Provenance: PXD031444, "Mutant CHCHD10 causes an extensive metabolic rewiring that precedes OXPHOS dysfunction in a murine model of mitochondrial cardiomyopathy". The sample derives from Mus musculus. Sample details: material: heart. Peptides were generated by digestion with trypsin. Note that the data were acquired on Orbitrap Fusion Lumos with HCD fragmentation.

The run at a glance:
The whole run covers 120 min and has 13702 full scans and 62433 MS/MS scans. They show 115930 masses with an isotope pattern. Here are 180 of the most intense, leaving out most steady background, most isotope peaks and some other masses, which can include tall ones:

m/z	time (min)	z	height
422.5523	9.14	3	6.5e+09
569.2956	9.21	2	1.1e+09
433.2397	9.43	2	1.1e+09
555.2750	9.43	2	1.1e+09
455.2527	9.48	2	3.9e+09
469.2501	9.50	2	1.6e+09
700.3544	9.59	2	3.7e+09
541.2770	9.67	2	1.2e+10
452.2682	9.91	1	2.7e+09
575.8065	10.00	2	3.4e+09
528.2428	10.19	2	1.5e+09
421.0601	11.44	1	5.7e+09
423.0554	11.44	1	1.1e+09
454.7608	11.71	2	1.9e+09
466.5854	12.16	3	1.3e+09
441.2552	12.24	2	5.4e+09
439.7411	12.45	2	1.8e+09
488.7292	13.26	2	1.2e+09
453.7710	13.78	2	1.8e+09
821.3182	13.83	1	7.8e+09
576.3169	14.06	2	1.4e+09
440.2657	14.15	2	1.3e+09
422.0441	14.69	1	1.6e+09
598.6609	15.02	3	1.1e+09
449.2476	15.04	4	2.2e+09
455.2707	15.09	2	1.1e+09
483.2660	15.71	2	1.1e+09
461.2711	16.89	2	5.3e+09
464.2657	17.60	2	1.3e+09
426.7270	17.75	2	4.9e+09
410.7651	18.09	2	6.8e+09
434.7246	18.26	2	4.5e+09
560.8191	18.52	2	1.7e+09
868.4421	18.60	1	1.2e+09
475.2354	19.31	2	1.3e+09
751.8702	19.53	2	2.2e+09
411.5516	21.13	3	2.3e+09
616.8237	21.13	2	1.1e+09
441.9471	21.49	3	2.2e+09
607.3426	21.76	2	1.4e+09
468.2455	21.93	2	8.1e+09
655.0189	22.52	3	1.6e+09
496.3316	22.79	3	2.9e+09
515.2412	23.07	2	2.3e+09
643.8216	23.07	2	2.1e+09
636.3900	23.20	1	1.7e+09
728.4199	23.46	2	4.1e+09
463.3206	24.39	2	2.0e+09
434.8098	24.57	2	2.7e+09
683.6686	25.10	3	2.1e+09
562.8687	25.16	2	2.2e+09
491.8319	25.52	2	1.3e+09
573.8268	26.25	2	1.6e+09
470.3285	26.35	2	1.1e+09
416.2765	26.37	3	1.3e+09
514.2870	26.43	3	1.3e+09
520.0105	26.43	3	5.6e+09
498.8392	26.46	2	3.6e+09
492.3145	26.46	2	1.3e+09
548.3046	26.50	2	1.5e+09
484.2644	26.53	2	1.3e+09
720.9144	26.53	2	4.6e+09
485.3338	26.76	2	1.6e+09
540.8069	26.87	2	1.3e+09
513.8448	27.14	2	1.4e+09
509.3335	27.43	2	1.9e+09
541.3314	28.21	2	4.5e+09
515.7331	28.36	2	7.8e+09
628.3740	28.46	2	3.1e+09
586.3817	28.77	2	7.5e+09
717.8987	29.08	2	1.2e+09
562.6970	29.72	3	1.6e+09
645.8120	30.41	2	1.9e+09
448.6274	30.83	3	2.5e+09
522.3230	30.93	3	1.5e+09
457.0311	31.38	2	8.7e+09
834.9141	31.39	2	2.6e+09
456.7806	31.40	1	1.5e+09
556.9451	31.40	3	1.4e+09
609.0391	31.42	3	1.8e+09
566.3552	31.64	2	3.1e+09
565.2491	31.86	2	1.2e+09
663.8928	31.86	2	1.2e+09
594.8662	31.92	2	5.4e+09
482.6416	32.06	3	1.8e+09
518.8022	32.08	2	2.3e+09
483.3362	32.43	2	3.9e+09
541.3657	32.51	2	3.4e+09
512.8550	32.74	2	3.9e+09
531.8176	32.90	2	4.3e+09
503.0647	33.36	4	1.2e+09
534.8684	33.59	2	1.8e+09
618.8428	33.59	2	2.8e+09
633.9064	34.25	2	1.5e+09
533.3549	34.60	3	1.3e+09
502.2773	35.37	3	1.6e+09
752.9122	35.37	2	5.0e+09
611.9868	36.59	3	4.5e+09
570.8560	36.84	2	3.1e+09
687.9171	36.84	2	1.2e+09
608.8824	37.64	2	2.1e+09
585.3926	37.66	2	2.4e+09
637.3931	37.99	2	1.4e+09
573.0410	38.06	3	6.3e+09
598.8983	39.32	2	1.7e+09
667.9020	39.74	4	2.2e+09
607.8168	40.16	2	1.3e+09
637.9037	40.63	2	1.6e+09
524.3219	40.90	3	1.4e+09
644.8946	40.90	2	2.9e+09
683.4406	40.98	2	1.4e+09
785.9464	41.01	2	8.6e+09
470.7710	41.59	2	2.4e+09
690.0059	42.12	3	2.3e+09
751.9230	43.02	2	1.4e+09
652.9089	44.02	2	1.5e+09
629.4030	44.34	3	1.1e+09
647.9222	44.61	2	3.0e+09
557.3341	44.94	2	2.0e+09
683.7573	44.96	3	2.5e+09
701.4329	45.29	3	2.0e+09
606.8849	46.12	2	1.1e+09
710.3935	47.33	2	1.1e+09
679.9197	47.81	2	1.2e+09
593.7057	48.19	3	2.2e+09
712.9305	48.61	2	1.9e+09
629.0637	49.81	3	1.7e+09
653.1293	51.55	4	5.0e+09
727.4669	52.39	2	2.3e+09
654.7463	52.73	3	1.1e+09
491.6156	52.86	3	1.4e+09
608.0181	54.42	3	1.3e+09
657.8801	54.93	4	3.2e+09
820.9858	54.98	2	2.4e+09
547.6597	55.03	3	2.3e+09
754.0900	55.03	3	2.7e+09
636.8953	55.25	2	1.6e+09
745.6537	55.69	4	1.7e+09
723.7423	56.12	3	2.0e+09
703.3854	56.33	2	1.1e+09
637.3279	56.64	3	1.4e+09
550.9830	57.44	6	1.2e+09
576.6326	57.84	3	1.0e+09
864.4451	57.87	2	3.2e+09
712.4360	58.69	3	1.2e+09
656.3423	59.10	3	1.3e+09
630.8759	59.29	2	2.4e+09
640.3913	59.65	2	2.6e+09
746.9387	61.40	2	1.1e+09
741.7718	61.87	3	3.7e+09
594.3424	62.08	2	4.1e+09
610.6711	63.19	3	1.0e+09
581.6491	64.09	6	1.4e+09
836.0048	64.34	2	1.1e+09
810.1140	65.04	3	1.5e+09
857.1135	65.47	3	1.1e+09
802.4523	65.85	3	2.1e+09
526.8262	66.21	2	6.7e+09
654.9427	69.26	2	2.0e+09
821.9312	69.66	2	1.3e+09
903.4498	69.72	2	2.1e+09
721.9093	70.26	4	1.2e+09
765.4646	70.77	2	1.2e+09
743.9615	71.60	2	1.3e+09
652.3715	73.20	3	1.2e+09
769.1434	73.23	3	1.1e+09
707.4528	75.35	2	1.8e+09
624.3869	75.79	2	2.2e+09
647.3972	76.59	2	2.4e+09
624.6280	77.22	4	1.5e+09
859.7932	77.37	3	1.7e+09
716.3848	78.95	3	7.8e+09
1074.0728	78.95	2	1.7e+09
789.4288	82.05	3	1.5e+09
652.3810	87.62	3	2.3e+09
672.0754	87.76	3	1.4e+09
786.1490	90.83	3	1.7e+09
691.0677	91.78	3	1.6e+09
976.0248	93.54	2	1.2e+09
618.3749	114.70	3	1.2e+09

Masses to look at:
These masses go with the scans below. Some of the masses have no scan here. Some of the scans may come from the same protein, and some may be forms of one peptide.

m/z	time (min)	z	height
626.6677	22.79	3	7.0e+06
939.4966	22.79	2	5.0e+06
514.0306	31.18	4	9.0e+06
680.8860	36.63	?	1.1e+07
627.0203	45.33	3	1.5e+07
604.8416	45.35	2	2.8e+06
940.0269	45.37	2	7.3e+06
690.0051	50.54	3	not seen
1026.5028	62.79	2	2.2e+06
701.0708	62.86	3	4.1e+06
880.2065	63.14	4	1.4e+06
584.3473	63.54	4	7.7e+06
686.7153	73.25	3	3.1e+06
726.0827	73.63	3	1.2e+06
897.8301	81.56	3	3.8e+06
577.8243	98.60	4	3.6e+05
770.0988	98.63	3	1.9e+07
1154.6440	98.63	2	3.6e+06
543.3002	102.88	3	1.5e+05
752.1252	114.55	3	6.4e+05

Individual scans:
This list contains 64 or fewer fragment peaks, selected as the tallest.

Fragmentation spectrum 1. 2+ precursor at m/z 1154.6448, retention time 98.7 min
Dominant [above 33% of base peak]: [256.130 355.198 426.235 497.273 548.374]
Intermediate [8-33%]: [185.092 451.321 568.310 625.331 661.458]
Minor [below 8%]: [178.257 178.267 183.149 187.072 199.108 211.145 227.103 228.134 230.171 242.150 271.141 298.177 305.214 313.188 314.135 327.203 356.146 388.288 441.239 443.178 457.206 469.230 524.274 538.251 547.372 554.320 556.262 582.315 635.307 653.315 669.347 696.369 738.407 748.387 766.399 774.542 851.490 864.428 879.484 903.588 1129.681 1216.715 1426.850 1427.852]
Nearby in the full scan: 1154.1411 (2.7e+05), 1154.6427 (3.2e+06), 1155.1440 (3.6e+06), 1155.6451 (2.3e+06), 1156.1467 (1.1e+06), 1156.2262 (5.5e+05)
Marked peaks: 451.321 y1; 548.374 y2; 661.458 y3; 774.542 y4; 903.588 y5; 1129.681 y7; 1216.715 y8; 1426.850 y10; 185.092 b2; 256.130 b3; 355.198 b4; 426.235 b5; 497.273 b6; 568.310 b7; 625.331 b8; 696.369 b9; 864.428 b11-18; 228.134 a3; 327.203 a4; 183.149 internal PL-28; 187.072 internal GE; 199.108 internal EP-28; 211.145 internal PL; 227.103 internal EP; 242.150 internal AAV; 271.141 internal AAAG; 298.177 internal PLS; 313.188 internal AAVA; 314.135 internal SPE; 356.146 internal PEE; 443.178 internal SPEE; 469.230 internal PEEL; 524.274 internal PLSPE; 582.315 internal PEELL; 653.315 internal PLSPEE; 305.214 whole tag; 1427.852 y10+i
What it could be:
- [Acetyl]-AAAVAAAGAGEPLSPEELLPK[TMTpro] | high
From: Mitochondrial import receptor subunit TOM22 homolog (Tomm22, Q9CPQ3)

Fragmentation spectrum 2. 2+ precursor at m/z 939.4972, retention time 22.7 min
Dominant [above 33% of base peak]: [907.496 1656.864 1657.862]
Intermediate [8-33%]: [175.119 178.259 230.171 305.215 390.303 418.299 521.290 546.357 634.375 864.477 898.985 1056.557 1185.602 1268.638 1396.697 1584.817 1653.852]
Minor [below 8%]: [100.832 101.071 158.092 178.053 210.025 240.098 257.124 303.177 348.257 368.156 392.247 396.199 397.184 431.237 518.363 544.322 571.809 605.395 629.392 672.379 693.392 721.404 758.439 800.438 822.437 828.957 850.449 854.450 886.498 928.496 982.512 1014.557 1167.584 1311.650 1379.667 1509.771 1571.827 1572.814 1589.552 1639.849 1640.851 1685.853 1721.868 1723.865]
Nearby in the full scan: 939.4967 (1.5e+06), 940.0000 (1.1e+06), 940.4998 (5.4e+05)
Marked peaks: 175.119 y1; 303.177 y2; 431.237 y3; 544.322 y4; 672.379 y5; 800.438 y6; 928.496 y7; 1056.557 y8; 1185.602 y9; 418.299 b1; 546.357 b2; 693.392 b3; 822.437 b4; 158.092 y1-17; 1167.584 y9-18; 1268.638 y10-64; 1396.697 y11-64; 629.392 b3-64; 758.439 b4-64; 886.498 b5-64; 1014.557 b6-64; 1685.853 b11-18; 390.303 a1; 518.363 a2; 907.496 prec-64^2; 101.071 imm(Q); 305.215 whole tag
What it could be:
- [TMTpro]-LQM[Oxidation]EQQQQLQQR | high
From: Mitochondrial import receptor subunit TOM22 homolog (Tomm22, Q9CPQ3)

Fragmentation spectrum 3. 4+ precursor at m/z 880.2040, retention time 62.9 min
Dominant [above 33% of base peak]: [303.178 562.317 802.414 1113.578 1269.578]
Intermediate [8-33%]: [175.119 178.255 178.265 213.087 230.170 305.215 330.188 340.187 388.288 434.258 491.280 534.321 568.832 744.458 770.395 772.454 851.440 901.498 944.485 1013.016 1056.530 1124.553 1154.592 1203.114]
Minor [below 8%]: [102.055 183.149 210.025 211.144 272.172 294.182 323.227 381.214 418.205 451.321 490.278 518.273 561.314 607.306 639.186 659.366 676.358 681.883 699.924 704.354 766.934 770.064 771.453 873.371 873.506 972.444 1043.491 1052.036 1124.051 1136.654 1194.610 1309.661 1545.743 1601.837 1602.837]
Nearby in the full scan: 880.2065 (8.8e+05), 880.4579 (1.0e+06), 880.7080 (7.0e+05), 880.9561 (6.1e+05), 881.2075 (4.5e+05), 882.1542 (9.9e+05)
Marked peaks: 175.119 y1; 303.178 y3; 418.205 y4; 873.371 y7; 972.444 y8; 1043.491 y9; 1269.578 y11; 851.440 y12^2; 944.485 y13^2; 1013.016 y14^2; 1056.530 y15^2; 1154.592 y17^2; 770.064 y17^3; 1203.114 y18^2; 802.414 y18^3; 434.258 b1; 491.280 b2; 562.317 b3; 659.366 b4; 772.454 b5; 901.498 b6; 1113.578 b8; 1194.610 y18-17^2; 534.321 a3; 744.458 a5; 873.506 a6; 183.149 internal PI-28; 211.144 internal PI; 213.087 internal PD; 294.182 internal PPV; 340.187 internal PIE; 381.214 internal PPVS; 518.273 internal PPVSH; 704.354 internal PPVSHW; 102.055 imm(E); 305.215 whole tag; 770.395 y17^3+i
What it could be:
- [TMTpro]-EGAPIEPDPPVSHWK[TMTpro]PEAVYYEDGAR | high
From: Isoform 2 of Serine/threonine-protein phosphatase PGAM5, mitochondrial (Pgam5, Q8BX10-2)

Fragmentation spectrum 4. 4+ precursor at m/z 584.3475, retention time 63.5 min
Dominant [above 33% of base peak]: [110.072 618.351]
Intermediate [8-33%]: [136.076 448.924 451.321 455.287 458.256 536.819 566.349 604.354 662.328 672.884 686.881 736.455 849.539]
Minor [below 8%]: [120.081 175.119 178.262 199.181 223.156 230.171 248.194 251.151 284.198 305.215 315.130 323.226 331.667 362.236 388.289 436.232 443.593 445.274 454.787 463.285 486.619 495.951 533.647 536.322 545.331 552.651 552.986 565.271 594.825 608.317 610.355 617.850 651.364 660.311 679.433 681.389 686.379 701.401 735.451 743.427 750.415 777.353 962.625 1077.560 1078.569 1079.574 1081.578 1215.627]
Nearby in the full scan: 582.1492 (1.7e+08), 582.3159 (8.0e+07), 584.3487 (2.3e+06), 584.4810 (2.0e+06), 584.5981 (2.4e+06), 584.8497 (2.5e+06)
Marked peaks: 451.321 y1; 566.349 y2; 679.433 y3; 736.455 y4; 849.539 y5; 962.625 y6; 362.236 b1; 455.287 b3^2; 536.819 b4^2; 618.351 b5^2; 686.881 b6^2; 458.256 b6^3; 743.427 b7^2; 495.951 b7^3; 533.647 b8^3; 552.651 b9^3; 223.156 internal HI-28; 251.151 internal HI; 284.198 internal ILG; 110.072 imm(H); 136.076 imm(Y); 305.215 whole tag; 552.986 b9^3+i
What it could be:
- [TMTpro]-GK[TMTpro]DYYHILGIDK[TMTpro] | high
From: DnaJ homolog subfamily B member 4 (Dnajb4, Q9D832)

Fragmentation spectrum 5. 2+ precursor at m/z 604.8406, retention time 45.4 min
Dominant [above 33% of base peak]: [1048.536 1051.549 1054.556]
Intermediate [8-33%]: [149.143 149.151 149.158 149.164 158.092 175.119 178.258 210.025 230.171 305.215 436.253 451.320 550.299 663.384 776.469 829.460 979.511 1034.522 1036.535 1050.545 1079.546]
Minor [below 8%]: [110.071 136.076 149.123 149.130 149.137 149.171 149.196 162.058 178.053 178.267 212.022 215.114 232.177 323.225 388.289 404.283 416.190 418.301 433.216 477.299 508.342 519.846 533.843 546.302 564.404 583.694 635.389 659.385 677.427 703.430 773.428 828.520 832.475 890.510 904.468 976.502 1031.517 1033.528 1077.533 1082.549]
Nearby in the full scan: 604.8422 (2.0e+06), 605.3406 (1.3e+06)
Marked peaks: 175.119 y1; 433.216 y4; 546.302 y5; 659.385 y6; 773.428 y7; 436.253 b1; 550.299 b2; 663.384 b3; 776.469 b4; 890.510 b5; 158.092 y1-17; 215.114 y2-17; 416.190 y4-17; 635.389 a3; 305.215 whole tag
What it could be:
- [TMTpro]-MNILNSGR | high
From: Complex I assembly factor ACAD9, mitochondrial (Acad9, Q8JZN5)

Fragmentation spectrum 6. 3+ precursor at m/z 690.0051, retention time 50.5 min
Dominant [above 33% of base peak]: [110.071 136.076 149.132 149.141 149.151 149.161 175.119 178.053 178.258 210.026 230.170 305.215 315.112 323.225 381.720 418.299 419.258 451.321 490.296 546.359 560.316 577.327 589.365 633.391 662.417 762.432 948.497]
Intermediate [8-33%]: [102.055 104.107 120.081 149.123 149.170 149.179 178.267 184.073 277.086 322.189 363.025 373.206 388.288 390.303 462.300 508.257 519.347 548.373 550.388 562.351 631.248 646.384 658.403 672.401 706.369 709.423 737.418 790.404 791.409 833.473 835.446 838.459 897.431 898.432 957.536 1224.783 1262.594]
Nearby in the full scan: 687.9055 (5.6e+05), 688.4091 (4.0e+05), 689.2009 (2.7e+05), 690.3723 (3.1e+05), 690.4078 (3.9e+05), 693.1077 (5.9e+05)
Marked peaks: 175.119 y1; 560.316 y5; 790.404 y7; 418.299 b1; 546.359 b2; 709.423 b3; 838.459 b4; 390.303 a1; 102.055 imm(E); 136.076 imm(Y); 305.215 whole tag; 791.409 y7+i
What it could be:
- [TMTpro]-IQYEM[Oxidation]EYTEGISQR with an M+1 precursor | medium
From: Mitochondrial fission factor (Mff, Q6PCP5), if the peptide is right

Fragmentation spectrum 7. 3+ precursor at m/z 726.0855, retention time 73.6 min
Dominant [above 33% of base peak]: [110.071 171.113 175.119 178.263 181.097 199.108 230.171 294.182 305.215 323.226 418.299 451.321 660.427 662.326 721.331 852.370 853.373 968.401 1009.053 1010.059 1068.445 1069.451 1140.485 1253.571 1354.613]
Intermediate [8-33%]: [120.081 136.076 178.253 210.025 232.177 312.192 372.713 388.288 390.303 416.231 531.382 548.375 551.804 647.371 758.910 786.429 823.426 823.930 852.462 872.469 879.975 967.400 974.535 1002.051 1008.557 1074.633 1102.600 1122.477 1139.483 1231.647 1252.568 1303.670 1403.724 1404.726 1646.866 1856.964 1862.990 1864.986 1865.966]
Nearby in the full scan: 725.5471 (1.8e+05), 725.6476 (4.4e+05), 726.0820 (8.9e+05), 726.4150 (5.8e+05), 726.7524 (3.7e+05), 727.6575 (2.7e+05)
Marked peaks: 451.321 y1; 1102.600 y6; 551.804 y6^2; 1231.647 y7; 1403.724 y9; 758.910 y10^2; 823.426 y11^2; 879.975 y12^2; 418.299 b1; 531.382 b2; 660.427 b3; 1074.633 b7; 390.303 a1; 136.076 imm(Y); 305.215 whole tag; 823.930 y11^2+i; 1404.726 y9+i
What it could be:
- [TMTpro]-LIELTAEYAC[Carbamidomethyl]TRK[TMTpro] | high
From: Complex I assembly factor ACAD9, mitochondrial (Acad9, Q8JZN5)

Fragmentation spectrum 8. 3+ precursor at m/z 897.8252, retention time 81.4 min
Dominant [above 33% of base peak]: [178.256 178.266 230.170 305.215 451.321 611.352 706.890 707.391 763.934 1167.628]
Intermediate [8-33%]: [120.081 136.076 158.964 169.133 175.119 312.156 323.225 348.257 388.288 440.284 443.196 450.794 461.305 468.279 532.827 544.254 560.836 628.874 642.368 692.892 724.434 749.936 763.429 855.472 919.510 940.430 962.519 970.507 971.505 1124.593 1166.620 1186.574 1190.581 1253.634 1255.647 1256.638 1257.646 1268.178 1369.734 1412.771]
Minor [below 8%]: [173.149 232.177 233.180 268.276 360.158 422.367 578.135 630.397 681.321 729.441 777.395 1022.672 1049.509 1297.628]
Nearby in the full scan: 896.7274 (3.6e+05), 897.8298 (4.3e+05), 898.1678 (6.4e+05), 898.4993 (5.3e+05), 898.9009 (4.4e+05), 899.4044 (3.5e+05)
Marked peaks: 451.321 y1; 611.352 y2; 724.434 y3; 855.472 y4; 970.507 y5; 1166.620 y7; 468.279 b1; 450.794 b2^2; 560.836 b4^2; 642.368 b5^2; 1412.771 b6; 706.890 b6^2; 763.429 b7^2; 440.284 a1; 312.156 internal PVD; 360.158 internal DML; 443.196 internal PVDM; 136.076 imm(Y); 305.215 whole tag; 707.391 b6^2+i; 763.934 b7^2+i; 1167.628 y7+i
What it could be:
- [TMTpro]-YK[TMTpro]YGYEIPVDMLC[Carbamidomethyl]K[TMTpro] | fairly high
From: Proteasome subunit alpha type-6 (Psma6, Q9QUM9)

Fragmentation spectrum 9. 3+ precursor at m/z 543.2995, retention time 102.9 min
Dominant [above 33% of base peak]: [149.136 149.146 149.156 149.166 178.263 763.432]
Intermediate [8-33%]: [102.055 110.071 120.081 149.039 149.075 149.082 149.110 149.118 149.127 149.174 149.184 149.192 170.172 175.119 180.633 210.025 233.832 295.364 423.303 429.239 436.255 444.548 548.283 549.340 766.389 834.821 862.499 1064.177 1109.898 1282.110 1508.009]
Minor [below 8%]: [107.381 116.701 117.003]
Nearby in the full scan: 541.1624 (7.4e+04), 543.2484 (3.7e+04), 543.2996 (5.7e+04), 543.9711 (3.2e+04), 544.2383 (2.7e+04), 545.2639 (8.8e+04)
Marked peaks: 175.119 y1; 548.283 y4; 766.389 y6; 436.255 b1; 549.340 b2; 763.432 b4; 862.499 b5; 102.055 imm(E); 120.081 imm(F)
What it could be:
- [TMTpro]-MLVDVFAPEFR | medium
From: WASH complex subunit 4 (Washc4, Q3UMB9), if the peptide is right

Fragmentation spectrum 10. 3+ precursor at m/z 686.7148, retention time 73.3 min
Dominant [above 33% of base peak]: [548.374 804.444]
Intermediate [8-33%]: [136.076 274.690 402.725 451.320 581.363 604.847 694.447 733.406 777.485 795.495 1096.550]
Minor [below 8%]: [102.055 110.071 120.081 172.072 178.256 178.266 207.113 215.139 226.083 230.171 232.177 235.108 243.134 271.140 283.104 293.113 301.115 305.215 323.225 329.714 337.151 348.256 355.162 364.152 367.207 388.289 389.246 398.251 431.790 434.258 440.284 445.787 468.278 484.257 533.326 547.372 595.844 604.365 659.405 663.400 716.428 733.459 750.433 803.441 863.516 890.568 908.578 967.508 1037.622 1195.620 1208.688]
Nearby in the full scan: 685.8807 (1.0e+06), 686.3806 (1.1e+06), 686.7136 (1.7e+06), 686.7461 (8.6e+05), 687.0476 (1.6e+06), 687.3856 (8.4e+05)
Marked peaks: 451.320 y1; 548.374 y2; 274.690 y2^2; 663.400 y3; 750.433 y4; 863.516 y5; 434.258 b1; 533.326 b2; 604.365 b3; 733.406 b4; 804.444 b5; 967.508 b6; 1096.550 b7; 1195.620 b8; 367.207 y4-17^2; 207.113 internal AY-28; 235.108 internal AY; 293.113 internal YE; 364.152 internal EAY; 102.055 imm(E); 136.076 imm(Y); 305.215 whole tag
What it could be:
- [TMTpro]-EVAEAYEVLSDPK[TMTpro] | high
From: DnaJ homolog subfamily B member 4 (Dnajb4, Q9D832)

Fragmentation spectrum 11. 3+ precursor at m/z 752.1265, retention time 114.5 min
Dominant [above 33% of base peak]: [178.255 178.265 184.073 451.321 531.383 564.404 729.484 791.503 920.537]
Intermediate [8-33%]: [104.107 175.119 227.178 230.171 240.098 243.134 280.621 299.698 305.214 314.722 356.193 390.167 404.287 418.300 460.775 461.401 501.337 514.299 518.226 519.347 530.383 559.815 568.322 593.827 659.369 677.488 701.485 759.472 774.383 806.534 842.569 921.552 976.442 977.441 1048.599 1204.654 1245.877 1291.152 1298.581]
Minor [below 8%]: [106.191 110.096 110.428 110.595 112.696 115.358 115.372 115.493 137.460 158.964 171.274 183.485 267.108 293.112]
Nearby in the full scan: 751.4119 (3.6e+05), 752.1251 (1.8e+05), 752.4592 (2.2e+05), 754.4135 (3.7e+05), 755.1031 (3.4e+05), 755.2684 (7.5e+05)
Marked peaks: 451.321 y1; 564.404 y2; 677.488 y3; 806.534 y4; 418.300 b1; 531.383 b2; 791.503 b4; 920.537 b5; 1048.599 b6; 1204.654 b8-18; 390.167 internal PYE; 518.226 internal PYEQ; 305.214 whole tag
What it could be:
- [TMTpro]-LLPYEQSSLLELIK[TMTpro] | high
From: WASH complex subunit 4 (Washc4, Q3UMB9)

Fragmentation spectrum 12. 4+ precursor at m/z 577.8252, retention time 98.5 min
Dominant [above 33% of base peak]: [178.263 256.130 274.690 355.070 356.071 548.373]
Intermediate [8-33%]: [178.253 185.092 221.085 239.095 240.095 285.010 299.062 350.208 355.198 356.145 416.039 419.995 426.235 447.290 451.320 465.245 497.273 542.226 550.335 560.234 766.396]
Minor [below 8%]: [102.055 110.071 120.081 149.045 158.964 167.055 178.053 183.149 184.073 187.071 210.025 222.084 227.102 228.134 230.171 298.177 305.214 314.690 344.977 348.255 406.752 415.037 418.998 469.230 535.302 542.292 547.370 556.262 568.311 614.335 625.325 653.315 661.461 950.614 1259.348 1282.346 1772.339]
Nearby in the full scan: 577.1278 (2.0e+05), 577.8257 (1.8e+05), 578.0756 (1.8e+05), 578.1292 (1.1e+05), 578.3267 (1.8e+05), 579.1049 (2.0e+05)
The same neutral mass as scan 1, in a different charge state and at about the same time. Recurring here: that scan's b3, b4, b5, b6, b7, y1, y2 and y3.
Marked peaks: 451.320 y1; 548.373 y2; 274.690 y2^2; 661.461 y3; 185.092 b2; 256.130 b3; 355.198 b4; 426.235 b5; 497.273 b6; 568.311 b7; 228.134 a3; 298.177 internal PLS; 356.145 internal PEE; 469.230 internal PEEL; 653.315 internal PLSPEE; 102.055 imm(E); 305.214 whole tag
What it could be:
- [Acetyl]-AAAVAAAGAGEPLSPEELLPK[TMTpro] | high
From: Mitochondrial import receptor subunit TOM22 homolog (Tomm22, Q9CPQ3)

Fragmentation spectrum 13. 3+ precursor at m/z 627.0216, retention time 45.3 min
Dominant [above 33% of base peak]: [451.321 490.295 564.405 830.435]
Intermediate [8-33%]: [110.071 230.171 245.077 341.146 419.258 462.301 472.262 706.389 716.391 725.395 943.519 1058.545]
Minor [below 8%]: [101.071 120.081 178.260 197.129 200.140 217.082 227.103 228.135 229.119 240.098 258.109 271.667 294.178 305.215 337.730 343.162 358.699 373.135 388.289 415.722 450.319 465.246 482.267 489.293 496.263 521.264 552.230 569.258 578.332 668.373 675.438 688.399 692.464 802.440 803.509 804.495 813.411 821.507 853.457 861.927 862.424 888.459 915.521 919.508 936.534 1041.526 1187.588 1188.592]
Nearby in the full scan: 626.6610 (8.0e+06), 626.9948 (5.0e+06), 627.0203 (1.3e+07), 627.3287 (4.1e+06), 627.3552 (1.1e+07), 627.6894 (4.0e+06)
Marked peaks: 451.321 y1; 564.405 y2; 692.464 y3; 821.507 y4; 936.534 y5; 419.258 b1; 490.295 b2; 716.391 b4; 830.435 b5; 943.519 b6; 1058.545 b7; 1187.588 b8; 675.438 y3-17; 919.508 y5-17; 813.411 b5-17; 1041.526 b7-17; 462.301 a2; 688.399 a4; 802.440 a5; 915.521 a6; 200.140 internal NL-28; 217.082 internal DE-28; 227.103 internal PE; 228.135 internal NL; 229.119 internal LD; 240.098 internal EQ-18; 245.077 internal DE; 258.109 internal EQ; 341.146 internal PEN; 343.162 internal NLD; 373.135 internal DEQ; 569.258 internal PENLD; 101.071 imm(Q); 305.215 whole tag; 1188.592 b8+i
What it could be:
- [TMTpro]-NAPENLDEQIK[TMTpro] | high
From: Complex I assembly factor ACAD9, mitochondrial (Acad9, Q8JZN5)
Another precursor seems to contribute: [TMTpro]-C[Carbamidomethyl]IQFHYGGC[Carbamidomethyl]K[TMTpro] [z=3] - 578.332 b2; 668.373 y3; 706.389 b3; 725.395 y4; 853.457 b4; 888.459 y5

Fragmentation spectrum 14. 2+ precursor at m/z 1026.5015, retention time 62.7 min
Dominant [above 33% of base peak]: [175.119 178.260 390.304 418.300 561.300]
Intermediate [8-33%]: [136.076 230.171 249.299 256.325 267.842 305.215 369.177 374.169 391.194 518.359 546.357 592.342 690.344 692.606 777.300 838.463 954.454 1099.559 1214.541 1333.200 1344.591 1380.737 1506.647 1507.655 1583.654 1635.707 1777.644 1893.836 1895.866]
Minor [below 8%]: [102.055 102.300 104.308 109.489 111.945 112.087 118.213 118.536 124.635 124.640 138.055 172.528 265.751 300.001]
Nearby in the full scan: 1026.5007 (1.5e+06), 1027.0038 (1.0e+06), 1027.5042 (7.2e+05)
Marked peaks: 175.119 y1; 391.194 y3; 561.300 y5; 690.344 y6; 954.454 y8; 1214.541 y10; 1506.647 y12; 418.300 b1; 546.357 b2; 838.463 b4; 374.169 y3-17; 390.304 a1; 518.359 a2; 102.055 imm(E); 112.087 imm(R-17); 136.076 imm(Y); 305.215 whole tag; 1507.655 y12+i
What it could be:
- [TMTpro]-IQYEMEYTEGISQ[Deamidated]R | high
From: Mitochondrial fission factor (Mff, Q6PCP5)

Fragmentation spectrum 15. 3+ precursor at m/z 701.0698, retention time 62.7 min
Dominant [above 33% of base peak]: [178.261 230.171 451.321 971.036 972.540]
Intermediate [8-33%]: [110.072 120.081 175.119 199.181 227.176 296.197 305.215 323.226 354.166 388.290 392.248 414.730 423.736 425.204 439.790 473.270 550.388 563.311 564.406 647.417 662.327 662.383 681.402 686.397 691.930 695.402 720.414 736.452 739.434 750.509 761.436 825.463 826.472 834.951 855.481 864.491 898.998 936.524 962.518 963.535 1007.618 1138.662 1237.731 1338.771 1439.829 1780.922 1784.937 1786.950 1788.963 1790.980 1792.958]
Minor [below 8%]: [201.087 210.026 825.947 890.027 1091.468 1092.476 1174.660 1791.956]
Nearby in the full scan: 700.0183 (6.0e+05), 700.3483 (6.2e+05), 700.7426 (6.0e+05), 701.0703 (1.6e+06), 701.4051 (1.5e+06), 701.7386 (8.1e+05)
Marked peaks: 451.321 y1; 439.790 y5^2; 1007.618 y6; 1138.662 y7; 1237.731 y8; 1338.771 y9; 1439.829 y10; 720.414 y10^2; 855.481 y13^2; 392.248 b1; 563.311 b3; 662.383 b4; 963.535 b7; 825.947 b13^2; 647.417 y3-17; 761.436 y11-17^2; 695.402 prec-17^3; 305.215 whole tag
What it could be:
- [TMTpro]-SGNVTTVMETIGRK[TMTpro] | high
From: Complex I assembly factor ACAD9, mitochondrial (Acad9, Q8JZN5)

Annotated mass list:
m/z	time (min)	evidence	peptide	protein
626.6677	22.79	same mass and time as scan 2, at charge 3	[TMTpro]-LQM[Oxidation]EQQQQLQQR	Tomm22
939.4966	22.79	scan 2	[TMTpro]-LQM[Oxidation]EQQQQLQQR	Tomm22
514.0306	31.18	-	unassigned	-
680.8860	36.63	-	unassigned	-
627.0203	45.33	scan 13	[TMTpro]-NAPENLDEQIK[TMTpro]	Acad9
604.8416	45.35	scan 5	[TMTpro]-MNILNSGR	Acad9
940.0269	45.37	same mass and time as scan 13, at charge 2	[TMTpro]-NAPENLDEQIK[TMTpro]	Acad9
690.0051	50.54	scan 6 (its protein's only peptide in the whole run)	[TMTpro]-IQYEM[Oxidation]EYTEGISQR with an M+1 precursor (uncertain)	Mff, if the peptide is right (rests on one peptide)
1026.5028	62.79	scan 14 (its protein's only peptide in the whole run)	[TMTpro]-IQYEMEYTEGISQ[Deamidated]R	Mff (rests on one peptide)
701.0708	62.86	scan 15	[TMTpro]-SGNVTTVMETIGRK[TMTpro]	Acad9
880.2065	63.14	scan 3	[TMTpro]-EGAPIEPDPPVSHWK[TMTpro]PEAVYYEDGAR	Pgam5
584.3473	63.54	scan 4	[TMTpro]-GK[TMTpro]DYYHILGIDK[TMTpro]	Dnajb4
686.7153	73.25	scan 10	[TMTpro]-EVAEAYEVLSDPK[TMTpro]	Dnajb4
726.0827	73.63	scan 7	[TMTpro]-LIELTAEYAC[Carbamidomethyl]TRK[TMTpro]	Acad9
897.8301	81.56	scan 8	[TMTpro]-YK[TMTpro]YGYEIPVDMLC[Carbamidomethyl]K[TMTpro]	Psma6
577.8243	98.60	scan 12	[Acetyl]-AAAVAAAGAGEPLSPEELLPK[TMTpro]	Tomm22
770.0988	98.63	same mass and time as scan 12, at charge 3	[Acetyl]-AAAVAAAGAGEPLSPEELLPK[TMTpro]	Tomm22
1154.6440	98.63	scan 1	[Acetyl]-AAAVAAAGAGEPLSPEELLPK[TMTpro]	Tomm22
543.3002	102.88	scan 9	[TMTpro]-MLVDVFAPEFR (uncertain)	Washc4, if the peptide is right
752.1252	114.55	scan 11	[TMTpro]-LLPYEQSSLLELIK[TMTpro]	Washc4

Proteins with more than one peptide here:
- Scans 1, 2 and 12: 2 peptides of Mitochondrial import receptor subunit TOM22 homolog (Tomm22, Q9CPQ3). These scans cover residues 2-22 and 106-117 of its 142 residues.
- Scans 4 and 10: 2 peptides of DnaJ homolog subfamily B member 4 (Dnajb4, Q9D832). These scans cover residues 2-13 and 47-59 of its 337 residues.
- Scans 5, 7, 13 and 15: 4 peptides of Complex I assembly factor ACAD9, mitochondrial (Acad9, Q8JZN5). These scans cover residues 301-308, 322-334, 461-474 and 593-603 of its 625 residues.